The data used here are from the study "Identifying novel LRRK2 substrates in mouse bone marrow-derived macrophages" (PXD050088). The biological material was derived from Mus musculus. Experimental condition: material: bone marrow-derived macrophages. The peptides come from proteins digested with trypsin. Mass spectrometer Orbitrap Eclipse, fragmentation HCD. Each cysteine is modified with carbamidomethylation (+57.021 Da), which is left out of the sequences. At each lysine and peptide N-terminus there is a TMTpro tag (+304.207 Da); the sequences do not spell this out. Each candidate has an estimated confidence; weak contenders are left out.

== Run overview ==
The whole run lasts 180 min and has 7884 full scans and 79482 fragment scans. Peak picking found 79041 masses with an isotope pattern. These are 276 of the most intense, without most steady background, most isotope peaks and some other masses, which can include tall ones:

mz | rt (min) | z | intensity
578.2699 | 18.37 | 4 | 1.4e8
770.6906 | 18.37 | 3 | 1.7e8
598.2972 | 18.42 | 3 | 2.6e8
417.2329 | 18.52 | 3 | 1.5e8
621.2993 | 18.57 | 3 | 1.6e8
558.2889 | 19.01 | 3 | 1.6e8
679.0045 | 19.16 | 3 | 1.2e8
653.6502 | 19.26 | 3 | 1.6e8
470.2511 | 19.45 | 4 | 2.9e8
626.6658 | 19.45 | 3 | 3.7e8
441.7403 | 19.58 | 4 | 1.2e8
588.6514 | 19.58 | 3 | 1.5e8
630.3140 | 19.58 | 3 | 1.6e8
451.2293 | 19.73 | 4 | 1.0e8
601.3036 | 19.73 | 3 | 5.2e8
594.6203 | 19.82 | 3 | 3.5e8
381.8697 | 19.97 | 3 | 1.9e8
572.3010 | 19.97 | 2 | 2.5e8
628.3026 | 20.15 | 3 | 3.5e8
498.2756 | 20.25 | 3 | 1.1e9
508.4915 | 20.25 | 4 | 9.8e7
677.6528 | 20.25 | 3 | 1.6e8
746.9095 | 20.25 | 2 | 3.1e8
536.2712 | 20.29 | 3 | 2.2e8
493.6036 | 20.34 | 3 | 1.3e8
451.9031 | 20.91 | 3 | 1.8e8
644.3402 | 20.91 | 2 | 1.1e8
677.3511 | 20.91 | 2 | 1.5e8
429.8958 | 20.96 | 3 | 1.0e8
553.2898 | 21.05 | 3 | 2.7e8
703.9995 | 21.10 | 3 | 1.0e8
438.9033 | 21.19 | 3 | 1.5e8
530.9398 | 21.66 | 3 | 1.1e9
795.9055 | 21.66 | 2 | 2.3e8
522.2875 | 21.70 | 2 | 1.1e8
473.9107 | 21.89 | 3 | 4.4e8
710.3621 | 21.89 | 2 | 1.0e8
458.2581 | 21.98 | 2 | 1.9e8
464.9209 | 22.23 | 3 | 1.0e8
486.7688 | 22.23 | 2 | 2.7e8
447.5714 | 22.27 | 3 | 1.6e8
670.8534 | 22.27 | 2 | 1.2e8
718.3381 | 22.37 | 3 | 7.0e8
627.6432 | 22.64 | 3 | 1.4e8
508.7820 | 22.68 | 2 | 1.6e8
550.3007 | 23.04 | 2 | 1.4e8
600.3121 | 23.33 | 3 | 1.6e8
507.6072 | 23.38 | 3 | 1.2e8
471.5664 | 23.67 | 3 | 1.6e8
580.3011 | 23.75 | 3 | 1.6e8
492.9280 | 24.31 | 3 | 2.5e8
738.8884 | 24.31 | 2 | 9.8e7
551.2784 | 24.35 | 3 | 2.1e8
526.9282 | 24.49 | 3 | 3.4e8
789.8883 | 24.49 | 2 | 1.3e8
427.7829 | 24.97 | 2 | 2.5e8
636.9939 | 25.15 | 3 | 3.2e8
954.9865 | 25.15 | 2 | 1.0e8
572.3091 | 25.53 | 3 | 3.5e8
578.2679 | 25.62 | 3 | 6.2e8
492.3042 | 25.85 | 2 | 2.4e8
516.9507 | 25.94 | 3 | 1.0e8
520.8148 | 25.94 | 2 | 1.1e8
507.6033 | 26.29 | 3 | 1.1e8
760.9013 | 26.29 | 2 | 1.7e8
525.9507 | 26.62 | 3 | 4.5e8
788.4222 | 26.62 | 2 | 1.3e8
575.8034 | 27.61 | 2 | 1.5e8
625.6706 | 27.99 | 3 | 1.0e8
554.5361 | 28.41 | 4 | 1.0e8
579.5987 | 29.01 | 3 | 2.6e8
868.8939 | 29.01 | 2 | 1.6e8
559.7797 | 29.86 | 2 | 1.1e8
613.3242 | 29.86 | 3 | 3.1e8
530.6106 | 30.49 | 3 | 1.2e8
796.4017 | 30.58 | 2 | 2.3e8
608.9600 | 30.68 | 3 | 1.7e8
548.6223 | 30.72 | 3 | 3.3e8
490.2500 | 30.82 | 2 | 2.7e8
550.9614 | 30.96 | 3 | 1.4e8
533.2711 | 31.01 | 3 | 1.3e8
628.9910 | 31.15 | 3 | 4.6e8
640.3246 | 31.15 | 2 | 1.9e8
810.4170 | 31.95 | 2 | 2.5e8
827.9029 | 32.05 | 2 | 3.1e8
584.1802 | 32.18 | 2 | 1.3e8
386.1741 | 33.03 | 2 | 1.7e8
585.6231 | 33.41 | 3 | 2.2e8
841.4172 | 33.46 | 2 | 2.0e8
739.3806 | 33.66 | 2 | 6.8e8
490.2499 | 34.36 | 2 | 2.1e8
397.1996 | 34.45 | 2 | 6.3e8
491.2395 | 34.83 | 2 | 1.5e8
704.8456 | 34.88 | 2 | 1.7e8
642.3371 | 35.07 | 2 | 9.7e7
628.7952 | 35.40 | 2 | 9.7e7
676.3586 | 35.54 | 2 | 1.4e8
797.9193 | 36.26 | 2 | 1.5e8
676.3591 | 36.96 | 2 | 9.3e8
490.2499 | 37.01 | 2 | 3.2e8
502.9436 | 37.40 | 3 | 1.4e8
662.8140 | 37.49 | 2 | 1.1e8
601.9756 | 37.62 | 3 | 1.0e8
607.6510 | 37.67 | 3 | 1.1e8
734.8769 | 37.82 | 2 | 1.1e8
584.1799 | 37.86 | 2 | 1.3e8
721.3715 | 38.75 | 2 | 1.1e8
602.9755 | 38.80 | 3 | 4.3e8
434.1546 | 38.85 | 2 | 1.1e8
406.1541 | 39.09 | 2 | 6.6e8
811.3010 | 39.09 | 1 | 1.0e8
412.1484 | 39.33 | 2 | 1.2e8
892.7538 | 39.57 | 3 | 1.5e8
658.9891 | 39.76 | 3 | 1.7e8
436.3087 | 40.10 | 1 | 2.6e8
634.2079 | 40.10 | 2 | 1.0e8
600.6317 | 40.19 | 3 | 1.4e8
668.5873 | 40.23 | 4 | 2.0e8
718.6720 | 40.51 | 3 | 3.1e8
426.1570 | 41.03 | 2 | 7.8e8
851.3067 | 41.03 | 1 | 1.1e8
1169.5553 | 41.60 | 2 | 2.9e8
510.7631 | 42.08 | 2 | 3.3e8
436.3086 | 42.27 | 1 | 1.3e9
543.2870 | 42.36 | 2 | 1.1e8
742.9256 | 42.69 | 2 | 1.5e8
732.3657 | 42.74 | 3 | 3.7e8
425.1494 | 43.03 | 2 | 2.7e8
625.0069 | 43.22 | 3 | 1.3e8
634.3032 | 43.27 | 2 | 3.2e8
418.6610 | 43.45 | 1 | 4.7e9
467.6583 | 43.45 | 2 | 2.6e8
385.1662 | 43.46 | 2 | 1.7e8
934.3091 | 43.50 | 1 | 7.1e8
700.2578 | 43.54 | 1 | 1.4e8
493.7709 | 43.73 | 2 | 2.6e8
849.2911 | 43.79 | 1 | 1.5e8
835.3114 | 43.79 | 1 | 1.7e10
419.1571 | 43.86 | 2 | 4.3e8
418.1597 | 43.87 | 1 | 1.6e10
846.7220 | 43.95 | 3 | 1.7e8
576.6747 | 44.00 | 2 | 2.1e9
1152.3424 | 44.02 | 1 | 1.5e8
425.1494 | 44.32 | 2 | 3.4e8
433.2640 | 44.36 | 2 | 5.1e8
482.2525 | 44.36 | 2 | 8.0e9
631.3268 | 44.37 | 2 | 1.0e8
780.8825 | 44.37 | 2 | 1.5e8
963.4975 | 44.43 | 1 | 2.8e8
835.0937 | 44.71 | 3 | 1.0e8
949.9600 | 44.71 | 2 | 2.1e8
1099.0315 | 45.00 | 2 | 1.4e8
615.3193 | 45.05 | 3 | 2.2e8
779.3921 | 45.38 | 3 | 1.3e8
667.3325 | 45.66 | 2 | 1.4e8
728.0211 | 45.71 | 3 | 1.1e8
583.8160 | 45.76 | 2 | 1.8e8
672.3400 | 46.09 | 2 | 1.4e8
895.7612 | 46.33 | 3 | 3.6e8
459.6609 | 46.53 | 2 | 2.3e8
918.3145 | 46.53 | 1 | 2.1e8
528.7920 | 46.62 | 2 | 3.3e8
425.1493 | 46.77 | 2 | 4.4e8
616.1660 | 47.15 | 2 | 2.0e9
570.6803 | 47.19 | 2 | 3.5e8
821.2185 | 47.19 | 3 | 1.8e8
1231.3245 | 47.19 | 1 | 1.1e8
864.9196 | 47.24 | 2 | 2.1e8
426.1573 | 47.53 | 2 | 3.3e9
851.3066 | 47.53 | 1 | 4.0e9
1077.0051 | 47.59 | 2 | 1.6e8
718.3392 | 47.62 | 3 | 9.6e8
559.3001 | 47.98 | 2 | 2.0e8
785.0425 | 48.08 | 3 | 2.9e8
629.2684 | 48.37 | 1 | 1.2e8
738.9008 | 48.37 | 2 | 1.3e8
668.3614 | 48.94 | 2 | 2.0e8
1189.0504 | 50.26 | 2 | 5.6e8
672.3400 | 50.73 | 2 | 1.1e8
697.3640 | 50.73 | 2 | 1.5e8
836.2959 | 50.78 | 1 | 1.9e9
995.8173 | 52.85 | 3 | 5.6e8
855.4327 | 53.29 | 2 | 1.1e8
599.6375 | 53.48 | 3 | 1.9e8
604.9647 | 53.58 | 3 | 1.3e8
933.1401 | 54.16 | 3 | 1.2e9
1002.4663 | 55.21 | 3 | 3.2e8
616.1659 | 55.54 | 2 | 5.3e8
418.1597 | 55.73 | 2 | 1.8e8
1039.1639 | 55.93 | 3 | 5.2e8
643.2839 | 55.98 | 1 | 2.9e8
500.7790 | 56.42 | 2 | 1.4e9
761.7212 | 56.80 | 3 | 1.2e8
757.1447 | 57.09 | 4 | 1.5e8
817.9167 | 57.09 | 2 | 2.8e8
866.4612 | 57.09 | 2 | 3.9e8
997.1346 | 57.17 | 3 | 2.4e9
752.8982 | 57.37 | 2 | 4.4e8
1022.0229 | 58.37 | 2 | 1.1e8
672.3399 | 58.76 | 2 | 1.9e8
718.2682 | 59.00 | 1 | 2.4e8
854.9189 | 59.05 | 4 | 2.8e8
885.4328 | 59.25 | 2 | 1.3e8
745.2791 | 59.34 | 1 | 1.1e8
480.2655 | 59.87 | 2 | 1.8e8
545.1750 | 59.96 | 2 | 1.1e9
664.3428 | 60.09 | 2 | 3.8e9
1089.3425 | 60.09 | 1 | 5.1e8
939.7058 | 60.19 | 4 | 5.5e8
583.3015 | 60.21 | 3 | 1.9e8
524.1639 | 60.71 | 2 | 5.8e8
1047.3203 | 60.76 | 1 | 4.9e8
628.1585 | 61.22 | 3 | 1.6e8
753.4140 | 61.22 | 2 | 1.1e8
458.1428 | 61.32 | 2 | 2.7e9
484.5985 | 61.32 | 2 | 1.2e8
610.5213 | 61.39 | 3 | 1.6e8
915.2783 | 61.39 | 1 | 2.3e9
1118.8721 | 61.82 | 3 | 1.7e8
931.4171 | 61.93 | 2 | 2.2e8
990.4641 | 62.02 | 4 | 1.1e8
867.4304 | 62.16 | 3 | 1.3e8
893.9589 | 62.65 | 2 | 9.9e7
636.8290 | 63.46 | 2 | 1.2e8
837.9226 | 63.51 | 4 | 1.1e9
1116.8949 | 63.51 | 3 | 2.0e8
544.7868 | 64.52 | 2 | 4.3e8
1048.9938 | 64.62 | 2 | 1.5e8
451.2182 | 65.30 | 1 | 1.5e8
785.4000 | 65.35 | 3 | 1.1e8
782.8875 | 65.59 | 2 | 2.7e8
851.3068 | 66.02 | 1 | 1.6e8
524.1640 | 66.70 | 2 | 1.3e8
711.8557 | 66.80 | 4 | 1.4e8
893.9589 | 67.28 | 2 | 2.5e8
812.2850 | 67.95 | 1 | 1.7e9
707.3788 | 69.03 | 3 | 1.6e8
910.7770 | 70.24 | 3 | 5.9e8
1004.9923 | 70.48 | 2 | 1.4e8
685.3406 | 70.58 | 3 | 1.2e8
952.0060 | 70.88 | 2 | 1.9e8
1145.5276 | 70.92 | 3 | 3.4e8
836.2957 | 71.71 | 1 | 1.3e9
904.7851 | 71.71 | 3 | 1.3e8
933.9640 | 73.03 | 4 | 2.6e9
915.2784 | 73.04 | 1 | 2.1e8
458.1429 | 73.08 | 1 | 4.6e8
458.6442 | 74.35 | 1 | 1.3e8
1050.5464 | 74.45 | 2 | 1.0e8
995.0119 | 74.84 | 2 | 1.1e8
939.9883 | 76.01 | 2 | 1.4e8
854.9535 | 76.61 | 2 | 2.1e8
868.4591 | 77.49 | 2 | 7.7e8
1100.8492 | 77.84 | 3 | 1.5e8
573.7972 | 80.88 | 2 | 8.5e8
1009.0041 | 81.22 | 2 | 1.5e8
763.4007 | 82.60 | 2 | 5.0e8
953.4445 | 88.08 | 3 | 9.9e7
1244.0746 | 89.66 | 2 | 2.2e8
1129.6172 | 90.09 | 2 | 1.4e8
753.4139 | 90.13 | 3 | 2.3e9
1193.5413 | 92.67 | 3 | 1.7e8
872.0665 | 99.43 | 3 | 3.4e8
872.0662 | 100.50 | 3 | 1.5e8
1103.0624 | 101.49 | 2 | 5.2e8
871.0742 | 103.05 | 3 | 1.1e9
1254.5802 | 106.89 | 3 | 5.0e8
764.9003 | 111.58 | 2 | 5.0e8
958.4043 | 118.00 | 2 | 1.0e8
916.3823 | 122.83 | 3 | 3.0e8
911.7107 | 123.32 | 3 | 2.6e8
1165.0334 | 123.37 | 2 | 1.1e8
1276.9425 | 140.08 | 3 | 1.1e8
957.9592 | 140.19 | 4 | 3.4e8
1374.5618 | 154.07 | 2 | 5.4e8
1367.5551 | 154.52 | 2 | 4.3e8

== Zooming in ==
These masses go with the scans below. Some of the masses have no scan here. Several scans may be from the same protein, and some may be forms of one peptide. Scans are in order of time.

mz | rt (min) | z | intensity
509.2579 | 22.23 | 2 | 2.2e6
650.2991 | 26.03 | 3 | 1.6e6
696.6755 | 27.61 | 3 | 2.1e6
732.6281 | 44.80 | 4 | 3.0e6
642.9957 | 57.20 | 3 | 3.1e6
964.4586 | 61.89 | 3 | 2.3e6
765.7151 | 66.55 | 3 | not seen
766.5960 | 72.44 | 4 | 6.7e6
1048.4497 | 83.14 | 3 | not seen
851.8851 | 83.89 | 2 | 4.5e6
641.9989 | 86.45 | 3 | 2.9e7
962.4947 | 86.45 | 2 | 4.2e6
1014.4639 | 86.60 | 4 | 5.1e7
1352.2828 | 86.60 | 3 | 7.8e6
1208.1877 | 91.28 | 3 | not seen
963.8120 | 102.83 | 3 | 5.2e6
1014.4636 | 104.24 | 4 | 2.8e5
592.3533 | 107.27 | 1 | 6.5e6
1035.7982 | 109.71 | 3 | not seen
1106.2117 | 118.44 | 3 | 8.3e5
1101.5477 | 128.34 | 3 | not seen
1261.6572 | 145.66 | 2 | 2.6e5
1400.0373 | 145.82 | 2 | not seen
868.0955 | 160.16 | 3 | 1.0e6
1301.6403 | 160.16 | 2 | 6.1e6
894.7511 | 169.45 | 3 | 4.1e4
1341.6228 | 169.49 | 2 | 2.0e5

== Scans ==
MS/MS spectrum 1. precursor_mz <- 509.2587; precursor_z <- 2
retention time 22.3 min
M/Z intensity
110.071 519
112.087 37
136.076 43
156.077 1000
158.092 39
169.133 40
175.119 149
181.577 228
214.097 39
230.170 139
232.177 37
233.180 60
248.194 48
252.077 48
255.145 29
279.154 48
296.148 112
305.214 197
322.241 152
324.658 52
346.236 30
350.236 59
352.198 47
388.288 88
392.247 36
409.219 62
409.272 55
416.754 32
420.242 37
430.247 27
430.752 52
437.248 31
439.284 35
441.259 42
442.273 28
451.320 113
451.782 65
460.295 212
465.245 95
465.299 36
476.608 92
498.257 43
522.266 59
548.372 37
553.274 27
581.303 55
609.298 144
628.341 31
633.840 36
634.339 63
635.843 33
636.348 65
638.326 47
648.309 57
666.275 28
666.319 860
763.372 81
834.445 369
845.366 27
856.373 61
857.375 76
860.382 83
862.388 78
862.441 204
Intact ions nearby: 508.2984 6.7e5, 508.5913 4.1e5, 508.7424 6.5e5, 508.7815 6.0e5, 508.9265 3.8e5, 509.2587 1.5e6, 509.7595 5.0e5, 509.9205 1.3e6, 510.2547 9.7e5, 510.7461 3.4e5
Peak labels:
110.071 imm(H)
156.077 y1
255.145 y2
305.214 intact tag
352.198 y3
409.219 y4
437.248 a1
465.245 b1
522.266 b2
553.274 y6
581.303 a3
609.298 b3
638.326 a4
648.309 b4-H2O
666.319 b4
763.372 b5
834.445 a6
862.441 b6
Top candidate: CGSGPVH (very high, 98%)
Protein: Nucleophosmin (Npm1, Q61937)

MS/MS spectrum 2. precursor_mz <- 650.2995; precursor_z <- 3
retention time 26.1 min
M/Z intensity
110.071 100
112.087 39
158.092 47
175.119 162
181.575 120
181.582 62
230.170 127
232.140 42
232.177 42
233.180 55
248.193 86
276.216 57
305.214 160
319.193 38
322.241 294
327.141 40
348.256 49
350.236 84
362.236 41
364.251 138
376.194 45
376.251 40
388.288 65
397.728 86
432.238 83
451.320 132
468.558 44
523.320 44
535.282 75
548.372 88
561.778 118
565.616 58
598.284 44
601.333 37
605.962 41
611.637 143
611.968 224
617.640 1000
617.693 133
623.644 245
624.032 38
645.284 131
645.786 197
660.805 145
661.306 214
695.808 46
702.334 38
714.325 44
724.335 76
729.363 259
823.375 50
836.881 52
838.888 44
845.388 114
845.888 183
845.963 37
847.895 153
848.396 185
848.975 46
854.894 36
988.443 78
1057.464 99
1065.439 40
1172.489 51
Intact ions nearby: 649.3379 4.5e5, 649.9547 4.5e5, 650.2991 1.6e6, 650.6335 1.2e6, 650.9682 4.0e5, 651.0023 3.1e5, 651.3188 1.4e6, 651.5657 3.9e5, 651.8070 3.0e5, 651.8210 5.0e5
Peak labels:
110.071 imm(H)
112.087 imm(R-NH3)
158.092 y1-NH3
175.119 y1
305.214 intact tag
397.728 b4²⁺
432.238 b5-H3PO4²⁺
523.320 b2
535.282 y5
561.778 b8-H3PO4²⁺
617.640 prec-H3PO4³⁺
702.334 b11-H3PO4²⁺
729.363 y7
988.443 y10
1057.464 y11-H3PO4
1172.489 y12-H3PO4
Top candidate: FARDS[Phospho]GSDGHSVSSR (very high, 98%)
Protein: FK506-binding protein 15 (Fkbp15, Q6P9Q6)

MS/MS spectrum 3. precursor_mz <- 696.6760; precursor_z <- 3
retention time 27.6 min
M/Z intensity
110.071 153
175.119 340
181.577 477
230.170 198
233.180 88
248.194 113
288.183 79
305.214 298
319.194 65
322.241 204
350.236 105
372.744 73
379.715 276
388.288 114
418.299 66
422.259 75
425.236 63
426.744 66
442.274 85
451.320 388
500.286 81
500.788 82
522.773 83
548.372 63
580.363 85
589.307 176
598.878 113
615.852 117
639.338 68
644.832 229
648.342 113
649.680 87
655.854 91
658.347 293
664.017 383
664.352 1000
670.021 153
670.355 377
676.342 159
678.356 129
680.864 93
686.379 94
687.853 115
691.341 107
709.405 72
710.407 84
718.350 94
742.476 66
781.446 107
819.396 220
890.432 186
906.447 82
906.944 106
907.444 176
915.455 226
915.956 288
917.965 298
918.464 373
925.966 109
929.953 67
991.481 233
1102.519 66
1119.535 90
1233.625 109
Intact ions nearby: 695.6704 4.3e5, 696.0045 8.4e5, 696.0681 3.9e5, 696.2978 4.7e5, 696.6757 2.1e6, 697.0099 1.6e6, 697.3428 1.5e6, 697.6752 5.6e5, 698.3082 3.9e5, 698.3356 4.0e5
Peak labels:
175.119 y1
288.183 b2²⁺
305.214 intact tag
379.715 b4-H3PO4²⁺
500.286 b6-H3PO4²⁺
500.788 b6-H3PO4²⁺ isotope
589.307 y5
664.017 prec-H3PO4³⁺
718.350 y6
819.396 y7
890.432 y8
991.481 y9
1102.519 y10-NH3
1119.535 y10
Top candidate: RNNS[Phospho]LQTATENTQAR (very high, 99%)
Protein: FK506-binding protein 15 (Fkbp15, Q6P9Q6)

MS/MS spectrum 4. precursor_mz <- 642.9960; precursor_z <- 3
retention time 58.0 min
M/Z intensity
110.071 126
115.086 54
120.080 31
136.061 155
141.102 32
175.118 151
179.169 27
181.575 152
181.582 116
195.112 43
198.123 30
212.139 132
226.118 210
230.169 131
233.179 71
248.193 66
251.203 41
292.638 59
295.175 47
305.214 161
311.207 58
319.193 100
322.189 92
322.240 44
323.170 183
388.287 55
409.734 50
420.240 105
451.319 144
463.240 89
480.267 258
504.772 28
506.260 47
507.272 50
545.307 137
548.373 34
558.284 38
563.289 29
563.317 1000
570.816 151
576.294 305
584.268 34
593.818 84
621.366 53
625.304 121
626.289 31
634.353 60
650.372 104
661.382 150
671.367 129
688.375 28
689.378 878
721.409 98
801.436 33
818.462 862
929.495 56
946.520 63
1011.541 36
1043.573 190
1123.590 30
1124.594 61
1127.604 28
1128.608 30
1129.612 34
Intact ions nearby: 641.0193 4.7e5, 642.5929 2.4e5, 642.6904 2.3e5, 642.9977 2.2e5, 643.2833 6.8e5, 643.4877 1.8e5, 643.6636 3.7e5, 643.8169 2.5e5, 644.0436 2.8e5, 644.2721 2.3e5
Peak labels:
110.071 imm(H)
175.118 y1
195.112 internal PP
198.123 internal PQ-CO
226.118 internal PQ
305.214 intact tag
323.170 internal PPQ
409.734 y8²⁺
420.240 b1
463.240 y4-NH3
480.267 y4
507.272 b2
570.816 y11²⁺
576.294 b3-H3PO4
650.372 y6
689.378 b4-H3PO4
721.409 y7
801.436 y8-NH3
818.462 y8
929.495 y9-NH3
946.520 y9
1011.541 b7-H3PO4
1043.573 y10
1123.590 y11-NH3
Top candidate: DSS[Phospho]LPPQPAGIPAHR (very high, 98%)
Protein: FK506-binding protein 15 (Fkbp15, Q6P9Q6)

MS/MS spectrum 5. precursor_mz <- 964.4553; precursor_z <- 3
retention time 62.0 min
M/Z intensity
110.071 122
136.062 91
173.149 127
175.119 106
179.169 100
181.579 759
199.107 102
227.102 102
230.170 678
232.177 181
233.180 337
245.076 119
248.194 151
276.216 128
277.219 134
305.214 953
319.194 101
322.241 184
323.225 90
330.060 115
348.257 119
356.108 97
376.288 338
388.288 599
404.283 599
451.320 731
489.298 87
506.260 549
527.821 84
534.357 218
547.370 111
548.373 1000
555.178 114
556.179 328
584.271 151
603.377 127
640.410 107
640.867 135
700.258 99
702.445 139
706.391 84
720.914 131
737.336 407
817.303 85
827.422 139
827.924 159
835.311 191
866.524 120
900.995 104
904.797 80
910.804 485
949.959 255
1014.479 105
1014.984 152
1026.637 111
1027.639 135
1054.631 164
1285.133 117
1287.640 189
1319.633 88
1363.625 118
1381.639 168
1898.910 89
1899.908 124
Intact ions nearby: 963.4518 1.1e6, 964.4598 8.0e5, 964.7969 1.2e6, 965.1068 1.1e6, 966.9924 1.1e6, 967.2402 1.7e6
Peak labels:
305.214 intact tag
376.288 a1
404.283 b1
451.320 y1
527.821 b7²⁺
534.357 y2-CH4SO
640.410 b3-NH3
640.867 b9²⁺
827.422 b12²⁺
827.924 b12²⁺ isotope
1026.637 a7
1027.639 a7 isotope
1054.631 b7
Top candidate: VPRPTAQPEEEDEDEVS[Phospho]M[Oxidation]K isolated at M+1 (low, 45%)
Protein: FK506-binding protein 15 (Fkbp15, Q6P9Q6), if the peptide is right

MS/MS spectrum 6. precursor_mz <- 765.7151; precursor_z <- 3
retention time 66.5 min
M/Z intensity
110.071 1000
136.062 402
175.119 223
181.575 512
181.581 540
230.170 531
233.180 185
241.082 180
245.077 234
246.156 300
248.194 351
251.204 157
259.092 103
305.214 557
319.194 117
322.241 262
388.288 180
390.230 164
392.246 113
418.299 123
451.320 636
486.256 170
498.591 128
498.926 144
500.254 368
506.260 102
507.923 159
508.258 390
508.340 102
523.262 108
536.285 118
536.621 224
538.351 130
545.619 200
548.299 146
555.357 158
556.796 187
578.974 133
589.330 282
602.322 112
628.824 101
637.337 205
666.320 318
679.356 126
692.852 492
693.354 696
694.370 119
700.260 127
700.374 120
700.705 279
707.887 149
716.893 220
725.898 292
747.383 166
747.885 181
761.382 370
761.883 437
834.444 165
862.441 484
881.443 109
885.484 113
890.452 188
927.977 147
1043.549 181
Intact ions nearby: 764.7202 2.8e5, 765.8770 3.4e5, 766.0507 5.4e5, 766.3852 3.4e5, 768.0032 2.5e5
Peak labels:
110.071 imm(H)
245.077 y2-H2O
305.214 intact tag
500.254 b7²⁺
556.796 b8²⁺
628.824 b10²⁺
666.320 b4
692.852 b11²⁺
693.354 b11²⁺ isotope
761.382 b12²⁺
761.883 b12²⁺ isotope
834.444 a6
862.441 b6
Top candidate: CGSGPVHISGQHLVAVEED (low, 55%)
Protein: Nucleophosmin (Npm1, Q61937), if the peptide is right

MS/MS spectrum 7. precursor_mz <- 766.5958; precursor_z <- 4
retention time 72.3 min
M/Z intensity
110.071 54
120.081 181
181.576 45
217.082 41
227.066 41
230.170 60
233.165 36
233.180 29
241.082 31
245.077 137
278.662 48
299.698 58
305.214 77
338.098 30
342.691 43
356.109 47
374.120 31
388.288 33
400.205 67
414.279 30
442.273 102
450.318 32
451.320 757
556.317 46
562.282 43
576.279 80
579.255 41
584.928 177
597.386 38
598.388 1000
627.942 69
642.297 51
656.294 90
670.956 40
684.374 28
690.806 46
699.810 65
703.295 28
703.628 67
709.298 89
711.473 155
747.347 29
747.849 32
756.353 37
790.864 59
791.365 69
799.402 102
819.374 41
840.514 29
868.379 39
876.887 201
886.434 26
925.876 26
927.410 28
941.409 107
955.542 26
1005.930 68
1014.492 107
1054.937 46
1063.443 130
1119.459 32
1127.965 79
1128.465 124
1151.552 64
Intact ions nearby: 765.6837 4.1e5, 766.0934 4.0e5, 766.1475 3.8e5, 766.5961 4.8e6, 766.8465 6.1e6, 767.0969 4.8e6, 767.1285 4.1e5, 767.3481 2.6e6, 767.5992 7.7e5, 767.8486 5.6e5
Peak labels:
110.071 imm(H)
120.081 imm(F)
217.082 internal DE-CO
227.066 internal DE-H2O
245.077 internal DE
278.662 b2²⁺
299.698 y2²⁺
305.214 intact tag
342.691 b3²⁺
356.109 internal DEE-H2O
374.120 internal DEE
400.205 b4²⁺
414.279 a1
442.273 b1
451.320 y1
556.317 b2
576.279 b7²⁺
598.388 y2
656.294 b8²⁺
684.374 b3
690.806 b9-H3PO4²⁺
711.473 y3
747.347 b10-H3PO4²⁺
747.849 b10-H3PO4²⁺ isotope
790.864 b11-H3PO4²⁺
791.365 b11-H3PO4²⁺ isotope
799.402 b4
819.374 b12-H3PO4²⁺
840.514 y4
886.434 b5
925.876 b13²⁺
941.409 b14-H3PO4²⁺
955.542 y5
1005.930 b15-H3PO4²⁺
1014.492 b6
1063.443 b16-H3PO4²⁺
1127.965 b17-H3PO4²⁺
1128.465 b17-H3PO4²⁺ isotope
1151.552 b7
Top candidate: HNQDSQHCS[Phospho]LSGDEEDELFK (low, 55%) / HNQDSQHCSLS[Phospho]GDEEDELFK (low, 40%)
Protein: FK506-binding protein 15 (Fkbp15, Q6P9Q6)

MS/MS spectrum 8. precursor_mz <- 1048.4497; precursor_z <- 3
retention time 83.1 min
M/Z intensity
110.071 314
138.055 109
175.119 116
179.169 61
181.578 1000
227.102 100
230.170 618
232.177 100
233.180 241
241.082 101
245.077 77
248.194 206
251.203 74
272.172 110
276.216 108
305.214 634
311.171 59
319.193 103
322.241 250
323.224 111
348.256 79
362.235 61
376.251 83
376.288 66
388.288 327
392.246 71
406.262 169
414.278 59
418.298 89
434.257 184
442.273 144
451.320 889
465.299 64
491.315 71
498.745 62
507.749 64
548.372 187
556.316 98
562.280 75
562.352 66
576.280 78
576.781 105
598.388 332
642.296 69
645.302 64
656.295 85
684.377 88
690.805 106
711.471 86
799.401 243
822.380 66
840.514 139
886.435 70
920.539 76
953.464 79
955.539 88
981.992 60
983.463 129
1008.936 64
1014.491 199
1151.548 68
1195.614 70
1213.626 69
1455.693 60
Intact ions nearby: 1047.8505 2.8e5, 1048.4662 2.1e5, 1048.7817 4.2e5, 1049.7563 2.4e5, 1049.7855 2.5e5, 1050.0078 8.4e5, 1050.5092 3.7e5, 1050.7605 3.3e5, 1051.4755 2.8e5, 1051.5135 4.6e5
Peak labels:
110.071 imm(H)
305.214 intact tag
414.278 a1
442.273 b1
451.320 y1
498.745 b6-H2O²⁺
507.749 b6²⁺
556.316 b2
576.280 b7²⁺
576.781 b7²⁺ isotope
598.388 y2
656.295 b8²⁺
684.377 b3
690.805 b9-H3PO4²⁺
711.471 y3
799.401 b4
840.514 y4
886.435 b5
955.539 y5
1014.491 b6
1151.548 b7
1195.614 y7-H2O
1213.626 y7
Top candidate: HNQDSQHCS[Phospho]LS[Phospho]GDEEDELFK (very high, 99%)
Protein: FK506-binding protein 15 (Fkbp15, Q6P9Q6)

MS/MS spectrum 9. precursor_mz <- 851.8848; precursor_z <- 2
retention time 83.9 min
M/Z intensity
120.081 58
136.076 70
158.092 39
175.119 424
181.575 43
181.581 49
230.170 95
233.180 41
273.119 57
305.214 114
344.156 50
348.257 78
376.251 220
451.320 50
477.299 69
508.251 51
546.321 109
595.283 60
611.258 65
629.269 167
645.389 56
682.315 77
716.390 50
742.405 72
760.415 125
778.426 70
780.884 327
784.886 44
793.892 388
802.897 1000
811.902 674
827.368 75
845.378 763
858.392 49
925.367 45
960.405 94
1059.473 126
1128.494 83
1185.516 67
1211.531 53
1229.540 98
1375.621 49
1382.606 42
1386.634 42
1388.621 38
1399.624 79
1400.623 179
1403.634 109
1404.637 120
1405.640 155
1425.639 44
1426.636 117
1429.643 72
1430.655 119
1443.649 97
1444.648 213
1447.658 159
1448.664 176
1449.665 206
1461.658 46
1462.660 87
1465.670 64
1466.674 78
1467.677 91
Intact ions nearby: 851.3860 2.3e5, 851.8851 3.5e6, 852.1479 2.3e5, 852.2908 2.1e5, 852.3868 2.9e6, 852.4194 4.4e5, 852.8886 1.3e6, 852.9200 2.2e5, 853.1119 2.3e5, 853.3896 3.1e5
Peak labels:
120.081 imm(F)
136.076 imm(Y)
158.092 y1-NH3
175.119 y1
273.119 y2-NH3
305.214 intact tag
344.156 y3-NH3
348.257 a1
376.251 b1
477.299 b2
508.251 y4
546.321 b3-H3PO4
595.283 y5
645.389 b4-H3PO4
682.315 y6
760.415 b5-H3PO4
802.897 prec-H3PO4²⁺
827.368 y7-H2O
845.378 y7
858.392 b5
960.405 y8
1059.473 y9
1128.494 y10-H3PO4
1229.540 y11-H3PO4
Top candidate: ATS[Phospho]VDYSSFADR (very high, 99%)
Protein: C2 domain-containing protein 5 (C2cd5, A0A0N4SW93)

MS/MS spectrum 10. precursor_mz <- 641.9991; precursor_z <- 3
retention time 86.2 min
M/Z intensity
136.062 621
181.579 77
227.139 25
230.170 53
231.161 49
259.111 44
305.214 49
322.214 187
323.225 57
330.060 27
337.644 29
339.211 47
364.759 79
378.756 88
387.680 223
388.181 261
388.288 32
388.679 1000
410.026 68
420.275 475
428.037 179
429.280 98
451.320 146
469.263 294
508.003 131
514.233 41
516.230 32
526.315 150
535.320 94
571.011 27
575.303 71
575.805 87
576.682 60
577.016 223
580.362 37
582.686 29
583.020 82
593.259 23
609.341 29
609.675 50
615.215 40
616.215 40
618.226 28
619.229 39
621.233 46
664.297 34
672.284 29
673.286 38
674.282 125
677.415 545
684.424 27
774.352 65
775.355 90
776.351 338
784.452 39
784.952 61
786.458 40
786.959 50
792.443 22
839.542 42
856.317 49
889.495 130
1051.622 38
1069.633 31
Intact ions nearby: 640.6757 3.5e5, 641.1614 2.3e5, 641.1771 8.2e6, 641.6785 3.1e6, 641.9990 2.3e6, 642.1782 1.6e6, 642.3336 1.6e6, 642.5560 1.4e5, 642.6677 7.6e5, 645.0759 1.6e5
Peak labels:
231.161 b1²⁺
305.214 intact tag
322.214 b3-H3PO4²⁺
339.211 y3²⁺
378.756 b4-H3PO4²⁺
451.320 y1
469.263 b5-H3PO4²⁺
575.303 b7-H3PO4²⁺
575.805 b7-H3PO4²⁺ isotope
580.362 y2
609.341 prec-H3PO4³⁺
609.675 prec-H3PO4³⁺ isotope
677.415 y3
792.443 y4
889.495 y5
Top candidate: RLS[Phospho]LT[Phospho]PDPEK (very high, 99%)
Protein: FK506-binding protein 15 (Fkbp15, Q6P9Q6)

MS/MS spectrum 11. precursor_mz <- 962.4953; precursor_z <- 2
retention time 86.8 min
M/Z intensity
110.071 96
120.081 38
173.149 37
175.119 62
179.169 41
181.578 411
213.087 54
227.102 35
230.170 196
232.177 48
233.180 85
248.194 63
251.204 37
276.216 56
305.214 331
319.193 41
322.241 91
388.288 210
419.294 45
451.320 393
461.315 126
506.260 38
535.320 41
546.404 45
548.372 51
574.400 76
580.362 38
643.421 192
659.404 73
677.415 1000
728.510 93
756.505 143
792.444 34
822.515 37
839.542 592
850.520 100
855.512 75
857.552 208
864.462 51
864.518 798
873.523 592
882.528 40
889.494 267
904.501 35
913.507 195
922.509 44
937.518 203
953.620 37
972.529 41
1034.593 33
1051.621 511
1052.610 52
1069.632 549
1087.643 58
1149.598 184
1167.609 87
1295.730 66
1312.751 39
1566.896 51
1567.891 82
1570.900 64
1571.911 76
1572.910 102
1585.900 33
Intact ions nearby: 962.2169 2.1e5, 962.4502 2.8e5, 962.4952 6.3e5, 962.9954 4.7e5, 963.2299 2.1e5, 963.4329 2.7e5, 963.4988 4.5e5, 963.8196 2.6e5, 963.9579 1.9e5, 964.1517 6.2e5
The same neutral mass as scan 10, at another charge. Shared peaks include that scan's y1, y2, y3, y4 and y5.
Peak labels:
305.214 intact tag
451.320 y1
461.315 b1
546.404 a2
574.400 b2
580.362 y2
643.421 b3-H3PO4
659.404 y3-H2O
677.415 y3
756.505 b4-H3PO4
792.444 y4
889.494 y5
913.507 prec-H3PO4²⁺
937.518 b5-H3PO4
972.529 y6-H3PO4
1149.598 b7-H3PO4
Top candidate: RLS[Phospho]LT[Phospho]PDPEK (very high, 99%)
Protein: FK506-binding protein 15 (Fkbp15, Q6P9Q6)

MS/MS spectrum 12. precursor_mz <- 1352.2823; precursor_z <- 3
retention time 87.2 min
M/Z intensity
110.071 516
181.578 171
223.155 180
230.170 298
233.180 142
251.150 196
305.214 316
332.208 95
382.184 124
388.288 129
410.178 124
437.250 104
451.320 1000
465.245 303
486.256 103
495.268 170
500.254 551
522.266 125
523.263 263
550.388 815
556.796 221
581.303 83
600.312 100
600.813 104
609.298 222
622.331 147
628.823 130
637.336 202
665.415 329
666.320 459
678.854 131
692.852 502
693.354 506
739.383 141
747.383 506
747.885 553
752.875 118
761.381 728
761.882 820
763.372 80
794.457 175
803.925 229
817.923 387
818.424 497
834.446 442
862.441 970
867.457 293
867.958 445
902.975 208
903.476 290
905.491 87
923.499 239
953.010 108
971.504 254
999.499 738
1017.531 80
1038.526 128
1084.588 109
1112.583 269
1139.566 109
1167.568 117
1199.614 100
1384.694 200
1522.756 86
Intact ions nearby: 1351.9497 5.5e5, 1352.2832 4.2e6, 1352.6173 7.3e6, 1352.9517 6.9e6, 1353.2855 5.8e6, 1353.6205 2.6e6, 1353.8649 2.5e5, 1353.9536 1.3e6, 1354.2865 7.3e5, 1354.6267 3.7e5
Relative to scan 1, the neutral mass is about 3037.32 Da heavier. Shared peaks include that scan's b1, b2, b3, b4, b5 and b6.
Peak labels:
110.071 imm(H)
223.155 internal HI-CO
251.150 internal HI
305.214 intact tag
410.178 internal SGQH
437.250 a1
451.320 y1
465.245 b1
500.254 b7²⁺
522.266 b2
550.388 y2
556.796 b8²⁺
581.303 a3
600.312 b9²⁺
600.813 b9²⁺ isotope
609.298 b3
628.823 b10²⁺
665.415 y3
666.320 b4
692.852 b11²⁺
693.354 b11²⁺ isotope
752.875 b12-NH3²⁺
761.381 b12²⁺
761.882 b12²⁺ isotope
763.372 b5
794.457 y4
817.923 b13²⁺
818.424 b13²⁺ isotope
834.446 a6
862.441 b6
867.457 b14²⁺
867.958 b14²⁺ isotope
902.975 b15²⁺
903.476 b15²⁺ isotope
905.491 y5-H2O
923.499 y5
971.504 a7
999.499 b7
1038.526 y6
1084.588 a8
1112.583 b8
1167.568 y7
1199.614 b9
1384.694 b11
Top candidate: CGSGPVHISGQHLVAVEEDAES[Phospho]EDEDEEDVK (very high, 99%)
Protein: Nucleophosmin (Npm1, Q61937)

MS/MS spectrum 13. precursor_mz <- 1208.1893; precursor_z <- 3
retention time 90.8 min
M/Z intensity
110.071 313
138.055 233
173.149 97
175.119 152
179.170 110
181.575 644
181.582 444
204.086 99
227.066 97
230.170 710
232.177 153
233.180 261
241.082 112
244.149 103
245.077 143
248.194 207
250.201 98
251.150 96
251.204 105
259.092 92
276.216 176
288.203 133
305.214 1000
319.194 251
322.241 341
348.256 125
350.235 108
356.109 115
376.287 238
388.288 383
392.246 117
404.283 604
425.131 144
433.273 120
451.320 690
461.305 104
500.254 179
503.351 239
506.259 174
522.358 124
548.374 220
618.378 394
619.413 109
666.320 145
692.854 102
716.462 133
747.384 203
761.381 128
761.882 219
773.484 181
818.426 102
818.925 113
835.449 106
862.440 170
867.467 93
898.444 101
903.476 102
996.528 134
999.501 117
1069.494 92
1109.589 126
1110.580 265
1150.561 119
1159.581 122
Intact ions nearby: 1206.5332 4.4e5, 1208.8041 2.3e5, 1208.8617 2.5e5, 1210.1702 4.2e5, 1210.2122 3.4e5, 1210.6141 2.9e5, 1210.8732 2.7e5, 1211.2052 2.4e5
Against scan 12, the neutral mass is about 432.28 Da lighter. Shared peaks include scan 12's b4, b6, b7, b7²⁺, b11²⁺ and b12²⁺.
Peak labels:
110.071 imm(H)
305.214 intact tag
500.254 b7²⁺
666.320 b4
692.854 b11²⁺
761.381 b12²⁺
761.882 b12²⁺ isotope
862.440 b6
999.501 b7
Top candidate: CGSGPVHISGQHLVAVEEDAES[Phospho]EDEDEEDV (low, 60%)
Protein: Nucleophosmin (Npm1, Q61937), if the peptide is right

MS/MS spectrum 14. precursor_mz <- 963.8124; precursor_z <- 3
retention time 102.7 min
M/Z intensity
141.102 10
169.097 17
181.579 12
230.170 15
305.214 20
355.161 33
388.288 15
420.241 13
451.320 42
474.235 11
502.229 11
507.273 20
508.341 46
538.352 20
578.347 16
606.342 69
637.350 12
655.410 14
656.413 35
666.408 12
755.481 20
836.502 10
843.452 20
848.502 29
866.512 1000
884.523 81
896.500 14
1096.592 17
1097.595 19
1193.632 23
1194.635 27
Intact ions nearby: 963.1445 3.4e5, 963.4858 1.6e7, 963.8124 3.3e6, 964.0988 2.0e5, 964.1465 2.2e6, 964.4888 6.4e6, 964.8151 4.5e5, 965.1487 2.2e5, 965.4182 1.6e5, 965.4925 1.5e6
Peak labels: no assignments
Top candidate: unknown

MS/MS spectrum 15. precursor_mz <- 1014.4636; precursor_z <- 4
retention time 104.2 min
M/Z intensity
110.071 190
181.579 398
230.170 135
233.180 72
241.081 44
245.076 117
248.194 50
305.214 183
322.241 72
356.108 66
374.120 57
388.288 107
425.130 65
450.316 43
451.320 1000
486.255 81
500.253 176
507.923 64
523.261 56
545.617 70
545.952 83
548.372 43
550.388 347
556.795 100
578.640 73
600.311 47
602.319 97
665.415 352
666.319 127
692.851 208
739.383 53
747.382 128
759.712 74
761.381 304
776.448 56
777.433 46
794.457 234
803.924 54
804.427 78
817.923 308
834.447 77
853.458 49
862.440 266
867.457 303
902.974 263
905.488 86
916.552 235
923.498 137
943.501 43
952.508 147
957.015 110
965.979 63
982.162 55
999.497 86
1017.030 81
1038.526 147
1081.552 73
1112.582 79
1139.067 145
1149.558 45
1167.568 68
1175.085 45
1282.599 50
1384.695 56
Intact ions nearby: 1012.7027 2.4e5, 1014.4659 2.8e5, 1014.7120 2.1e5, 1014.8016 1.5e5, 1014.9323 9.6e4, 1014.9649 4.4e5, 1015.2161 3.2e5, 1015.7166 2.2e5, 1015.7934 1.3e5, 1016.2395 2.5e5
The same neutral mass as scan 12, at another charge, but 17 min later. The peaks in common include scan 12's b15²⁺, y1, y2, y3, y4, y5, y6 and y7.
Peak labels:
110.071 imm(H)
245.076 internal ED
305.214 intact tag
356.108 internal EED-H2O
374.120 internal EED
451.320 y1
500.253 b7²⁺
507.923 b12³⁺
545.617 b13³⁺
545.952 b13³⁺ isotope
550.388 y2
556.795 b8²⁺
578.640 b14³⁺
600.311 b9²⁺
602.319 b15³⁺
665.415 y3
666.319 b4
692.851 b11²⁺
759.712 b19³⁺
761.381 b12²⁺
776.448 y4-H2O
777.433 y4-NH3
794.457 y4
817.923 b13²⁺
834.447 a6
862.440 b6
867.457 b14²⁺
902.974 b15²⁺
905.488 y5-H2O
923.498 y5
943.501 b16-H2O²⁺
952.508 b16²⁺
999.497 b7
1017.030 b17²⁺
1038.526 y6
1081.552 b18²⁺
1112.582 b8
1139.067 b19²⁺
1149.558 y7-H2O
1167.568 y7
1282.599 y8
1384.695 b11
Top candidate: CGSGPVHISGQHLVAVEEDAES[Phospho]EDEDEEDVK (very high, 99%)
Protein: Nucleophosmin (Npm1, Q61937)

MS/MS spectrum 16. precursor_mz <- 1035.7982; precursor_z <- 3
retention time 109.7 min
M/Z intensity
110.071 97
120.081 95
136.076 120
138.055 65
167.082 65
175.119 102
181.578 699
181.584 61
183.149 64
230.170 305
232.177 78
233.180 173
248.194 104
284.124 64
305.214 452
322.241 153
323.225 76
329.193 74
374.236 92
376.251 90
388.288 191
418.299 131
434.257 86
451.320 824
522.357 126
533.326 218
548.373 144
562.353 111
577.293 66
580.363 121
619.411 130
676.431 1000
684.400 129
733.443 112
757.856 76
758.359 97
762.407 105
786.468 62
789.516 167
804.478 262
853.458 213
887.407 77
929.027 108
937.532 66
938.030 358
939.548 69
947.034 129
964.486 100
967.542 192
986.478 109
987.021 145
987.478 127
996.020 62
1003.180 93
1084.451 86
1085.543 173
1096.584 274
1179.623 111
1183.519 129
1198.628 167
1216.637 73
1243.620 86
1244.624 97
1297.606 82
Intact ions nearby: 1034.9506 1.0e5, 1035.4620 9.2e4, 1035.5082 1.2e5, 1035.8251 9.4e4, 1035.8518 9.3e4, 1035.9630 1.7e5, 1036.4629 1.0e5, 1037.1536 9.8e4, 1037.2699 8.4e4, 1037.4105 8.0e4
Peak labels:
136.076 imm(Y)
305.214 intact tag
418.299 b1
451.320 y1
533.326 b2
562.353 y2-H2O
580.363 y2
733.443 b4
786.468 b5-H2O
804.478 b5
853.458 y5
939.548 a6
964.486 y6-H2O
967.542 b6
1096.584 b7
1179.623 b8-CH4SO
1243.620 b8
1244.624 b8 isotope
Top candidate: LDLSAYEM[Oxidation]PS[Phospho]EDENQEGSEEK isolated at M+1 (high, 95%)
Protein: WD repeat-containing protein 81 (Wdr81, Q5ND34)

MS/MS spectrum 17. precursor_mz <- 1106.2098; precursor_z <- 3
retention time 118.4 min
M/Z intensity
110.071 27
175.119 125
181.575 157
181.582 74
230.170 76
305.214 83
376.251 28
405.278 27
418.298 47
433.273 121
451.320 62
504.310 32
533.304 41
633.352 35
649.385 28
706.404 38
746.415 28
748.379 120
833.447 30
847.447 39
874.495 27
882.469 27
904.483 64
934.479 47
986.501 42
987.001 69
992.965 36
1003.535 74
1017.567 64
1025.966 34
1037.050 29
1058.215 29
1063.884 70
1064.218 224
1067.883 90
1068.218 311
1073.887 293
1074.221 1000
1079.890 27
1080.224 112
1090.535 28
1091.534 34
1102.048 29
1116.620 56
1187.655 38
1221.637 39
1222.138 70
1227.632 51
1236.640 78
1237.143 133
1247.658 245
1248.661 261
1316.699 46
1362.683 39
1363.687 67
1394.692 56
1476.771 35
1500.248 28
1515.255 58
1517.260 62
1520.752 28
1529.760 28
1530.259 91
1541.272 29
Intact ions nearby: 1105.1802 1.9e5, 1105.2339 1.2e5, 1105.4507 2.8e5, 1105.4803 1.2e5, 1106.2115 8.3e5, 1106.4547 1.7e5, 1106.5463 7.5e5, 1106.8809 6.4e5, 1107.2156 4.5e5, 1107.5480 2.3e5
Peak labels:
175.119 y1
305.214 intact tag
405.278 a1
433.273 b1
504.310 b2
533.304 y5
633.352 b3
746.415 y8
748.379 b4
833.447 y9
847.447 b5
904.483 y10
934.479 b6
986.501 b16-H3PO4²⁺
987.001 b16-H3PO4²⁺ isotope
1017.567 y11
1090.535 b8-H3PO4
1091.534 b8-H3PO4 isotope
1247.658 y13
1248.661 y13 isotope
1362.683 y14
1529.760 b12-H3PO4
Top candidate: QAEDVSS[Phospho]SGPRETLLDTELASAAAGTSLR (low, 50%) / QAEDVSSS[Phospho]GPRETLLDTELASAAAGTSLR (very low, 35%) / QAEDVSSSGPRET[Phospho]LLDTELASAAAGTSLR (very low, 15%)
Protein: FK506-binding protein 15 (Fkbp15, Q6P9Q6)

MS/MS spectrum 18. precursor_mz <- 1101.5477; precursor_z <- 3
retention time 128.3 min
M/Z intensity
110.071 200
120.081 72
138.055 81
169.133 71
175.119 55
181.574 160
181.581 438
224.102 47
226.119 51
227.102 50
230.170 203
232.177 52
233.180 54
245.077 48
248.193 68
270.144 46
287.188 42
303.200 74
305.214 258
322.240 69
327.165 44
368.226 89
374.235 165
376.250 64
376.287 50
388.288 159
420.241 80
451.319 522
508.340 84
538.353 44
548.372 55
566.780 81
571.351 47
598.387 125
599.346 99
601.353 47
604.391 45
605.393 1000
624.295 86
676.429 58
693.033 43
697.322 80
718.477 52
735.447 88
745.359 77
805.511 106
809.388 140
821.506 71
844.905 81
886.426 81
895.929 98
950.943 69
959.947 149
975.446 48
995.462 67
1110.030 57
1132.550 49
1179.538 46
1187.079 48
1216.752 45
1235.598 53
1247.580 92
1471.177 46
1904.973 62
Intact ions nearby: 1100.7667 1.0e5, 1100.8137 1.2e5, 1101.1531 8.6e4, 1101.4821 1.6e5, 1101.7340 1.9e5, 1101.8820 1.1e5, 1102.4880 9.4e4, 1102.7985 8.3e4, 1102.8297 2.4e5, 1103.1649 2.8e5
Peak labels:
245.077 internal ED
303.200 y3²⁺
305.214 intact tag
420.241 b1
451.319 y1
508.340 y2
566.780 b8²⁺
605.393 y3
624.295 b9²⁺
718.477 y4
745.359 b11²⁺
805.511 y5
809.388 b12²⁺
844.905 b13²⁺
886.426 b14-H2O²⁺
950.943 b15-H2O²⁺
959.947 b15²⁺
995.462 b16²⁺
1132.550 b8
1247.580 b9
Top candidate: DRPGTGEDDLEQATEALDS[Phospho]ISLPGK (moderate, 80%) / DRPGTGEDDLEQAT[Phospho]EALDSISLPGK (very low, 15%)
Protein: WD repeat-containing protein 81 (Wdr81, Q5ND34)

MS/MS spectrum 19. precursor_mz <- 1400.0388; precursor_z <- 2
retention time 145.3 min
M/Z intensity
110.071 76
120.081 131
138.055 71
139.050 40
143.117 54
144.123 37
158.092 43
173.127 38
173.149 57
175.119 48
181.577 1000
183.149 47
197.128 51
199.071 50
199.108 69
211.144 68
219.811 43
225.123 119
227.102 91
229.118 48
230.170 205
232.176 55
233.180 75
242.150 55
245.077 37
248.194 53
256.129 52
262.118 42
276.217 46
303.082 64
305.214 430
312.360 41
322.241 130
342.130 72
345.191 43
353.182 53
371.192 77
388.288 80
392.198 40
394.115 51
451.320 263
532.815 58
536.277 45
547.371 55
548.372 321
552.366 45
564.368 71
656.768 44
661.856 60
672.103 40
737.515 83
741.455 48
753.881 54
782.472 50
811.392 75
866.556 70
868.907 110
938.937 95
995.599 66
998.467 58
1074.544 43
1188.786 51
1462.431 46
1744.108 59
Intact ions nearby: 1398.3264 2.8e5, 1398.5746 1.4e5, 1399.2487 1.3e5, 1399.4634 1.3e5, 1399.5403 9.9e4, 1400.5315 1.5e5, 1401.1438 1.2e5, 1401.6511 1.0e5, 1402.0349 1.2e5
Peak labels: no assignments
Top candidate: unidentified

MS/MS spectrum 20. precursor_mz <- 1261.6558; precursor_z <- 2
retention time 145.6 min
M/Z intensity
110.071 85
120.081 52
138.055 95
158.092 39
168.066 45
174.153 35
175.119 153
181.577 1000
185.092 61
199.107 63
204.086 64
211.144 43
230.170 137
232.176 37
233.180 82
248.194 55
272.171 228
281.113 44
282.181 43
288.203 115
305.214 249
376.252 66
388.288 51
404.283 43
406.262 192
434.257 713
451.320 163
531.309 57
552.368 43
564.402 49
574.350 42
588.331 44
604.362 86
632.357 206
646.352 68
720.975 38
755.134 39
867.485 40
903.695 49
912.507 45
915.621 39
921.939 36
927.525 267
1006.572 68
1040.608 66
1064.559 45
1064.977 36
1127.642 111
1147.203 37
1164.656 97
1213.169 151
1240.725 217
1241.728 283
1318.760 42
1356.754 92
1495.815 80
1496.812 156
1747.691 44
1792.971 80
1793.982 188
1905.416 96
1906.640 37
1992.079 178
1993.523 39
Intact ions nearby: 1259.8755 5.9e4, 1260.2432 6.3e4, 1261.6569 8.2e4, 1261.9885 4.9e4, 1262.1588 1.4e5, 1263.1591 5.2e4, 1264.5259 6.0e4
Peak labels:
158.092 y1-NH3
175.119 y1
282.181 internal PIA
288.203 y2
305.214 intact tag
406.262 a1
434.257 b1
531.309 b2
604.362 a3
632.357 b3
646.352 y5
927.525 y8
1040.608 y9
1127.642 y10
1240.725 y11
1241.728 y11 isotope
1495.815 y14-H3PO4
1792.971 y17-H3PO4
Top candidate: EPTPSIAS[Phospho]DISLPIATQELR (moderate, 75%) / EPTPS[Phospho]IASDISLPIATQELR (very low, 20%)
Protein: Extended synaptotagmin-2 (Esyt2, Q3TZZ7)

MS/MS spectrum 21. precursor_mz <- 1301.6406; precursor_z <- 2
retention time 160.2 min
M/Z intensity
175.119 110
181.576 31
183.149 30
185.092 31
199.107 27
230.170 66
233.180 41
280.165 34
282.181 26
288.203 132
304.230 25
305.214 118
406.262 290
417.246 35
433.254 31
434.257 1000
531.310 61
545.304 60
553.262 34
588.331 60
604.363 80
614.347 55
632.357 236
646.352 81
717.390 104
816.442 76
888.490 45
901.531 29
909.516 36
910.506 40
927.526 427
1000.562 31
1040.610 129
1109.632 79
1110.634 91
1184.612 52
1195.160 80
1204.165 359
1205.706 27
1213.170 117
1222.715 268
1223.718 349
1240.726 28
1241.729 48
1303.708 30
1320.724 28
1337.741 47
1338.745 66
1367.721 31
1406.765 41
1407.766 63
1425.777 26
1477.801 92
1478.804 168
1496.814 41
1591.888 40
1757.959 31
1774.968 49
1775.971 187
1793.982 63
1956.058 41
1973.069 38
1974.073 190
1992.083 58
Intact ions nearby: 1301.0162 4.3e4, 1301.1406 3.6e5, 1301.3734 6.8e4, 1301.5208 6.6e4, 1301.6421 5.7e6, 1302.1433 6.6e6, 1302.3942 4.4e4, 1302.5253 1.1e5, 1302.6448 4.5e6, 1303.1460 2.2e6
Peak labels:
175.119 y1
185.092 internal PS
199.107 internal PT
282.181 internal PIA
288.203 y2
305.214 intact tag
406.262 a1
417.246 y3
434.257 b1
531.310 b2
545.304 y4
604.363 a3
614.347 b3-H2O
632.357 b3
646.352 y5
717.390 y6
816.442 b5
909.516 y8-H2O
910.506 y8-NH3
927.526 y8
1000.562 b7
1040.610 y9
1109.632 y10-H3PO4
1110.634 y10-H3PO4 isotope
1184.612 b9-H3PO4
1222.715 y11-H3PO4
1223.718 y11-H3PO4 isotope
1337.741 y12-H3PO4
1338.745 y12-H3PO4 isotope
Top candidate: EPTPSIAS[Phospho]DIS[Phospho]LPIATQELR (very high, 99%)
Protein: Extended synaptotagmin-2 (Esyt2, Q3TZZ7)

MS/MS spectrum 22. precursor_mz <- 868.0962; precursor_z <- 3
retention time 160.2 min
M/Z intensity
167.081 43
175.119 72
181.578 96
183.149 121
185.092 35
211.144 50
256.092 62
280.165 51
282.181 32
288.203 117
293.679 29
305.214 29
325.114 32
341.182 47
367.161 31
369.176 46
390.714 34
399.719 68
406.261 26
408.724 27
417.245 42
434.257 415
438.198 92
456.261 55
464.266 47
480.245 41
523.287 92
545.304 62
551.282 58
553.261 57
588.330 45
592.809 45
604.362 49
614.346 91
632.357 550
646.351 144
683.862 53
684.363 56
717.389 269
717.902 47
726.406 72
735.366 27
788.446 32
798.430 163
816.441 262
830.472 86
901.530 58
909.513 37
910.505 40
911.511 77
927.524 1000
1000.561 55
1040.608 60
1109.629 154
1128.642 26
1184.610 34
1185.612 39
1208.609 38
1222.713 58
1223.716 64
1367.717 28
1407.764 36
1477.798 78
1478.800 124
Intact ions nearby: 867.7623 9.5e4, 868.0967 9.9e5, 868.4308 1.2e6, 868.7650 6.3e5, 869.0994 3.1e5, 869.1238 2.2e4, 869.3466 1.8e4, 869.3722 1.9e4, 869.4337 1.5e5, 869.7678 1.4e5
The same neutral mass as scan 21, at another charge and at about the same time. Recurring here: that scan's y1, y2, y3, y4, y5, y6, y8 and y9.
Peak labels:
167.081 internal PS-H2O
175.119 y1
183.149 internal LP-CO
185.092 internal PS
211.144 internal LP
282.181 internal PIA
288.203 y2
305.214 intact tag
406.261 a1
417.245 y3
434.257 b1
464.266 y8²⁺
545.304 y4
604.362 a3
614.346 b3-H2O
632.357 b3
646.351 y5
717.389 y6
788.446 a5
798.430 b5-H2O
816.441 b5
830.472 y7
909.513 y8-H2O
910.505 y8-NH3
911.511 b6-H2O
927.524 y8
1000.561 b7
1040.608 y9
1109.629 y10-H3PO4
1184.610 b9-H3PO4
1185.612 b9-H3PO4 isotope
1222.713 y11-H3PO4
1223.716 y11-H3PO4 isotope
Top candidate: EPTPSIAS[Phospho]DIS[Phospho]LPIATQELR (high, 95%)
Protein: Extended synaptotagmin-2 (Esyt2, Q3TZZ7)

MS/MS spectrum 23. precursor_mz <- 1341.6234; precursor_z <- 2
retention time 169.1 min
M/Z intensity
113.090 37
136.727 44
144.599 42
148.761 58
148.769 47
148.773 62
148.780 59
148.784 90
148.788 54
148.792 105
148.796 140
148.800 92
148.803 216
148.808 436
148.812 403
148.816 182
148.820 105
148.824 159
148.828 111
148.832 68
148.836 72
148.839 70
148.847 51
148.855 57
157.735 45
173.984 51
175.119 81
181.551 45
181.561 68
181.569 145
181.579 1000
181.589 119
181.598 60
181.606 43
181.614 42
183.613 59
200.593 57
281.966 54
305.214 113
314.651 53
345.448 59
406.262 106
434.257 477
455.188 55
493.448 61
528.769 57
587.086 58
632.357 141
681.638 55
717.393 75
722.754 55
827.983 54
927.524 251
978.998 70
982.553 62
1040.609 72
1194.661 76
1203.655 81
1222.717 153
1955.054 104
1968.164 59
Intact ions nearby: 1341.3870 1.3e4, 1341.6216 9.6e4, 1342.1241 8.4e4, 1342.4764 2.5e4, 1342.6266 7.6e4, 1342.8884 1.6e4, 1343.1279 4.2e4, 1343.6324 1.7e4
Against scan 22, this peptide measures about 79.97 Da heavier. Recurring here: that scan's b1, b3, y1, y6, y8 and y9.
Peak labels:
175.119 y1
305.214 intact tag
406.262 a1
434.257 b1
632.357 b3
717.393 y6
927.524 y8
982.553 b7-H3PO4
1040.609 y9
1222.717 y11-H3PO4
Top candidate: EPTPS[Phospho]IAS[Phospho]DIS[Phospho]LPIATQELR (high, 85%)
Protein: Extended synaptotagmin-2 (Esyt2, Q3TZZ7)

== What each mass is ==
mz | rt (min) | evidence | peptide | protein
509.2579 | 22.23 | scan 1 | CGSGPVH | Npm1
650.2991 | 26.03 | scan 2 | FARDS[Phospho]GSDGHSVSSR | Fkbp15
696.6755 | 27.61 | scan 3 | RNNS[Phospho]LQTATENTQAR | Fkbp15
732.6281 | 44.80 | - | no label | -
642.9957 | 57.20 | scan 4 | DSS[Phospho]LPPQPAGIPAHR | Fkbp15
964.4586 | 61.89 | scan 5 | VPRPTAQPEEEDEDEVS[Phospho]M[Oxidation]K isolated at M+1 (only a guess) | Fkbp15, if the peptide is right
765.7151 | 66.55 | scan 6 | CGSGPVHISGQHLVAVEED (uncertain) | Npm1, if the peptide is right
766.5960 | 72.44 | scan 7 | HNQDSQHCS[Phospho]LSGDEEDELFK (site uncertain) | Fkbp15
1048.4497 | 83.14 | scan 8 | HNQDSQHCS[Phospho]LS[Phospho]GDEEDELFK | Fkbp15
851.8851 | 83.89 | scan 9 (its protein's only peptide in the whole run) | ATS[Phospho]VDYSSFADR | C2cd5 (rests on one peptide)
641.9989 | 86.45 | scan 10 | RLS[Phospho]LT[Phospho]PDPEK | Fkbp15
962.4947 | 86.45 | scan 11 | RLS[Phospho]LT[Phospho]PDPEK | Fkbp15
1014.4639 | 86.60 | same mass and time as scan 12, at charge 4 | CGSGPVHISGQHLVAVEEDAES[Phospho]EDEDEEDVK | Npm1
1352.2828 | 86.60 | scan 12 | CGSGPVHISGQHLVAVEEDAES[Phospho]EDEDEEDVK | Npm1
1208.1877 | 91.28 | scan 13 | CGSGPVHISGQHLVAVEEDAES[Phospho]EDEDEEDV (uncertain) | Npm1, if the peptide is right
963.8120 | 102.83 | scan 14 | no label | -
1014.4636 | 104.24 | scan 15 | CGSGPVHISGQHLVAVEEDAES[Phospho]EDEDEEDVK | Npm1
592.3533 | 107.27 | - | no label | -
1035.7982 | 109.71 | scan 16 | LDLSAYEM[Oxidation]PS[Phospho]EDENQEGSEEK isolated at M+1 | Wdr81
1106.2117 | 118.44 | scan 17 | QAEDVSS[Phospho]SGPRETLLDTELASAAAGTSLR (site uncertain) | Fkbp15
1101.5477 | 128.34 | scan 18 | DRPGTGEDDLEQATEALDS[Phospho]ISLPGK (site uncertain) | Wdr81
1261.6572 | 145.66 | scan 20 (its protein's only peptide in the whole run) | EPTPSIAS[Phospho]DISLPIATQELR (site uncertain) | Esyt2 (rests on one peptide)
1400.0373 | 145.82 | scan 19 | no label | -
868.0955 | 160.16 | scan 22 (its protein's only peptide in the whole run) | EPTPSIAS[Phospho]DIS[Phospho]LPIATQELR | Esyt2 (rests on one peptide)
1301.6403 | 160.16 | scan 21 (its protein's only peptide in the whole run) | EPTPSIAS[Phospho]DIS[Phospho]LPIATQELR | Esyt2 (rests on one peptide)
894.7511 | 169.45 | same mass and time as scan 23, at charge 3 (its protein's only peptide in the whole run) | EPTPS[Phospho]IAS[Phospho]DIS[Phospho]LPIATQELR | Esyt2 (rests on one peptide)
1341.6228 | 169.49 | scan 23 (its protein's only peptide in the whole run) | EPTPS[Phospho]IAS[Phospho]DIS[Phospho]LPIATQELR | Esyt2 (rests on one peptide)

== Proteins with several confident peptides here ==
- Scans 1, 12 and 15: 2 peptides of Nucleophosmin (Npm1, Q61937). These scans cover residues 104-134 of its 292 residues. Scans 6 and 13 may belong here too.
- Scans 2, 3, 4, 7, 8, 10, 11 and 17: 6 peptides of FK506-binding protein 15 (Fkbp15, Q6P9Q6). These scans cover residues 290-304, 614-628, 1016-1030, 1089-1098 and 1120-1168 of its 1216 residues. Scan 5 may belong here too.
- Scans 16 and 18: 2 peptides of WD repeat-containing protein 81 (Wdr81, Q5ND34). These scans cover residues 299-319 and 645-669 of its 1934 residues.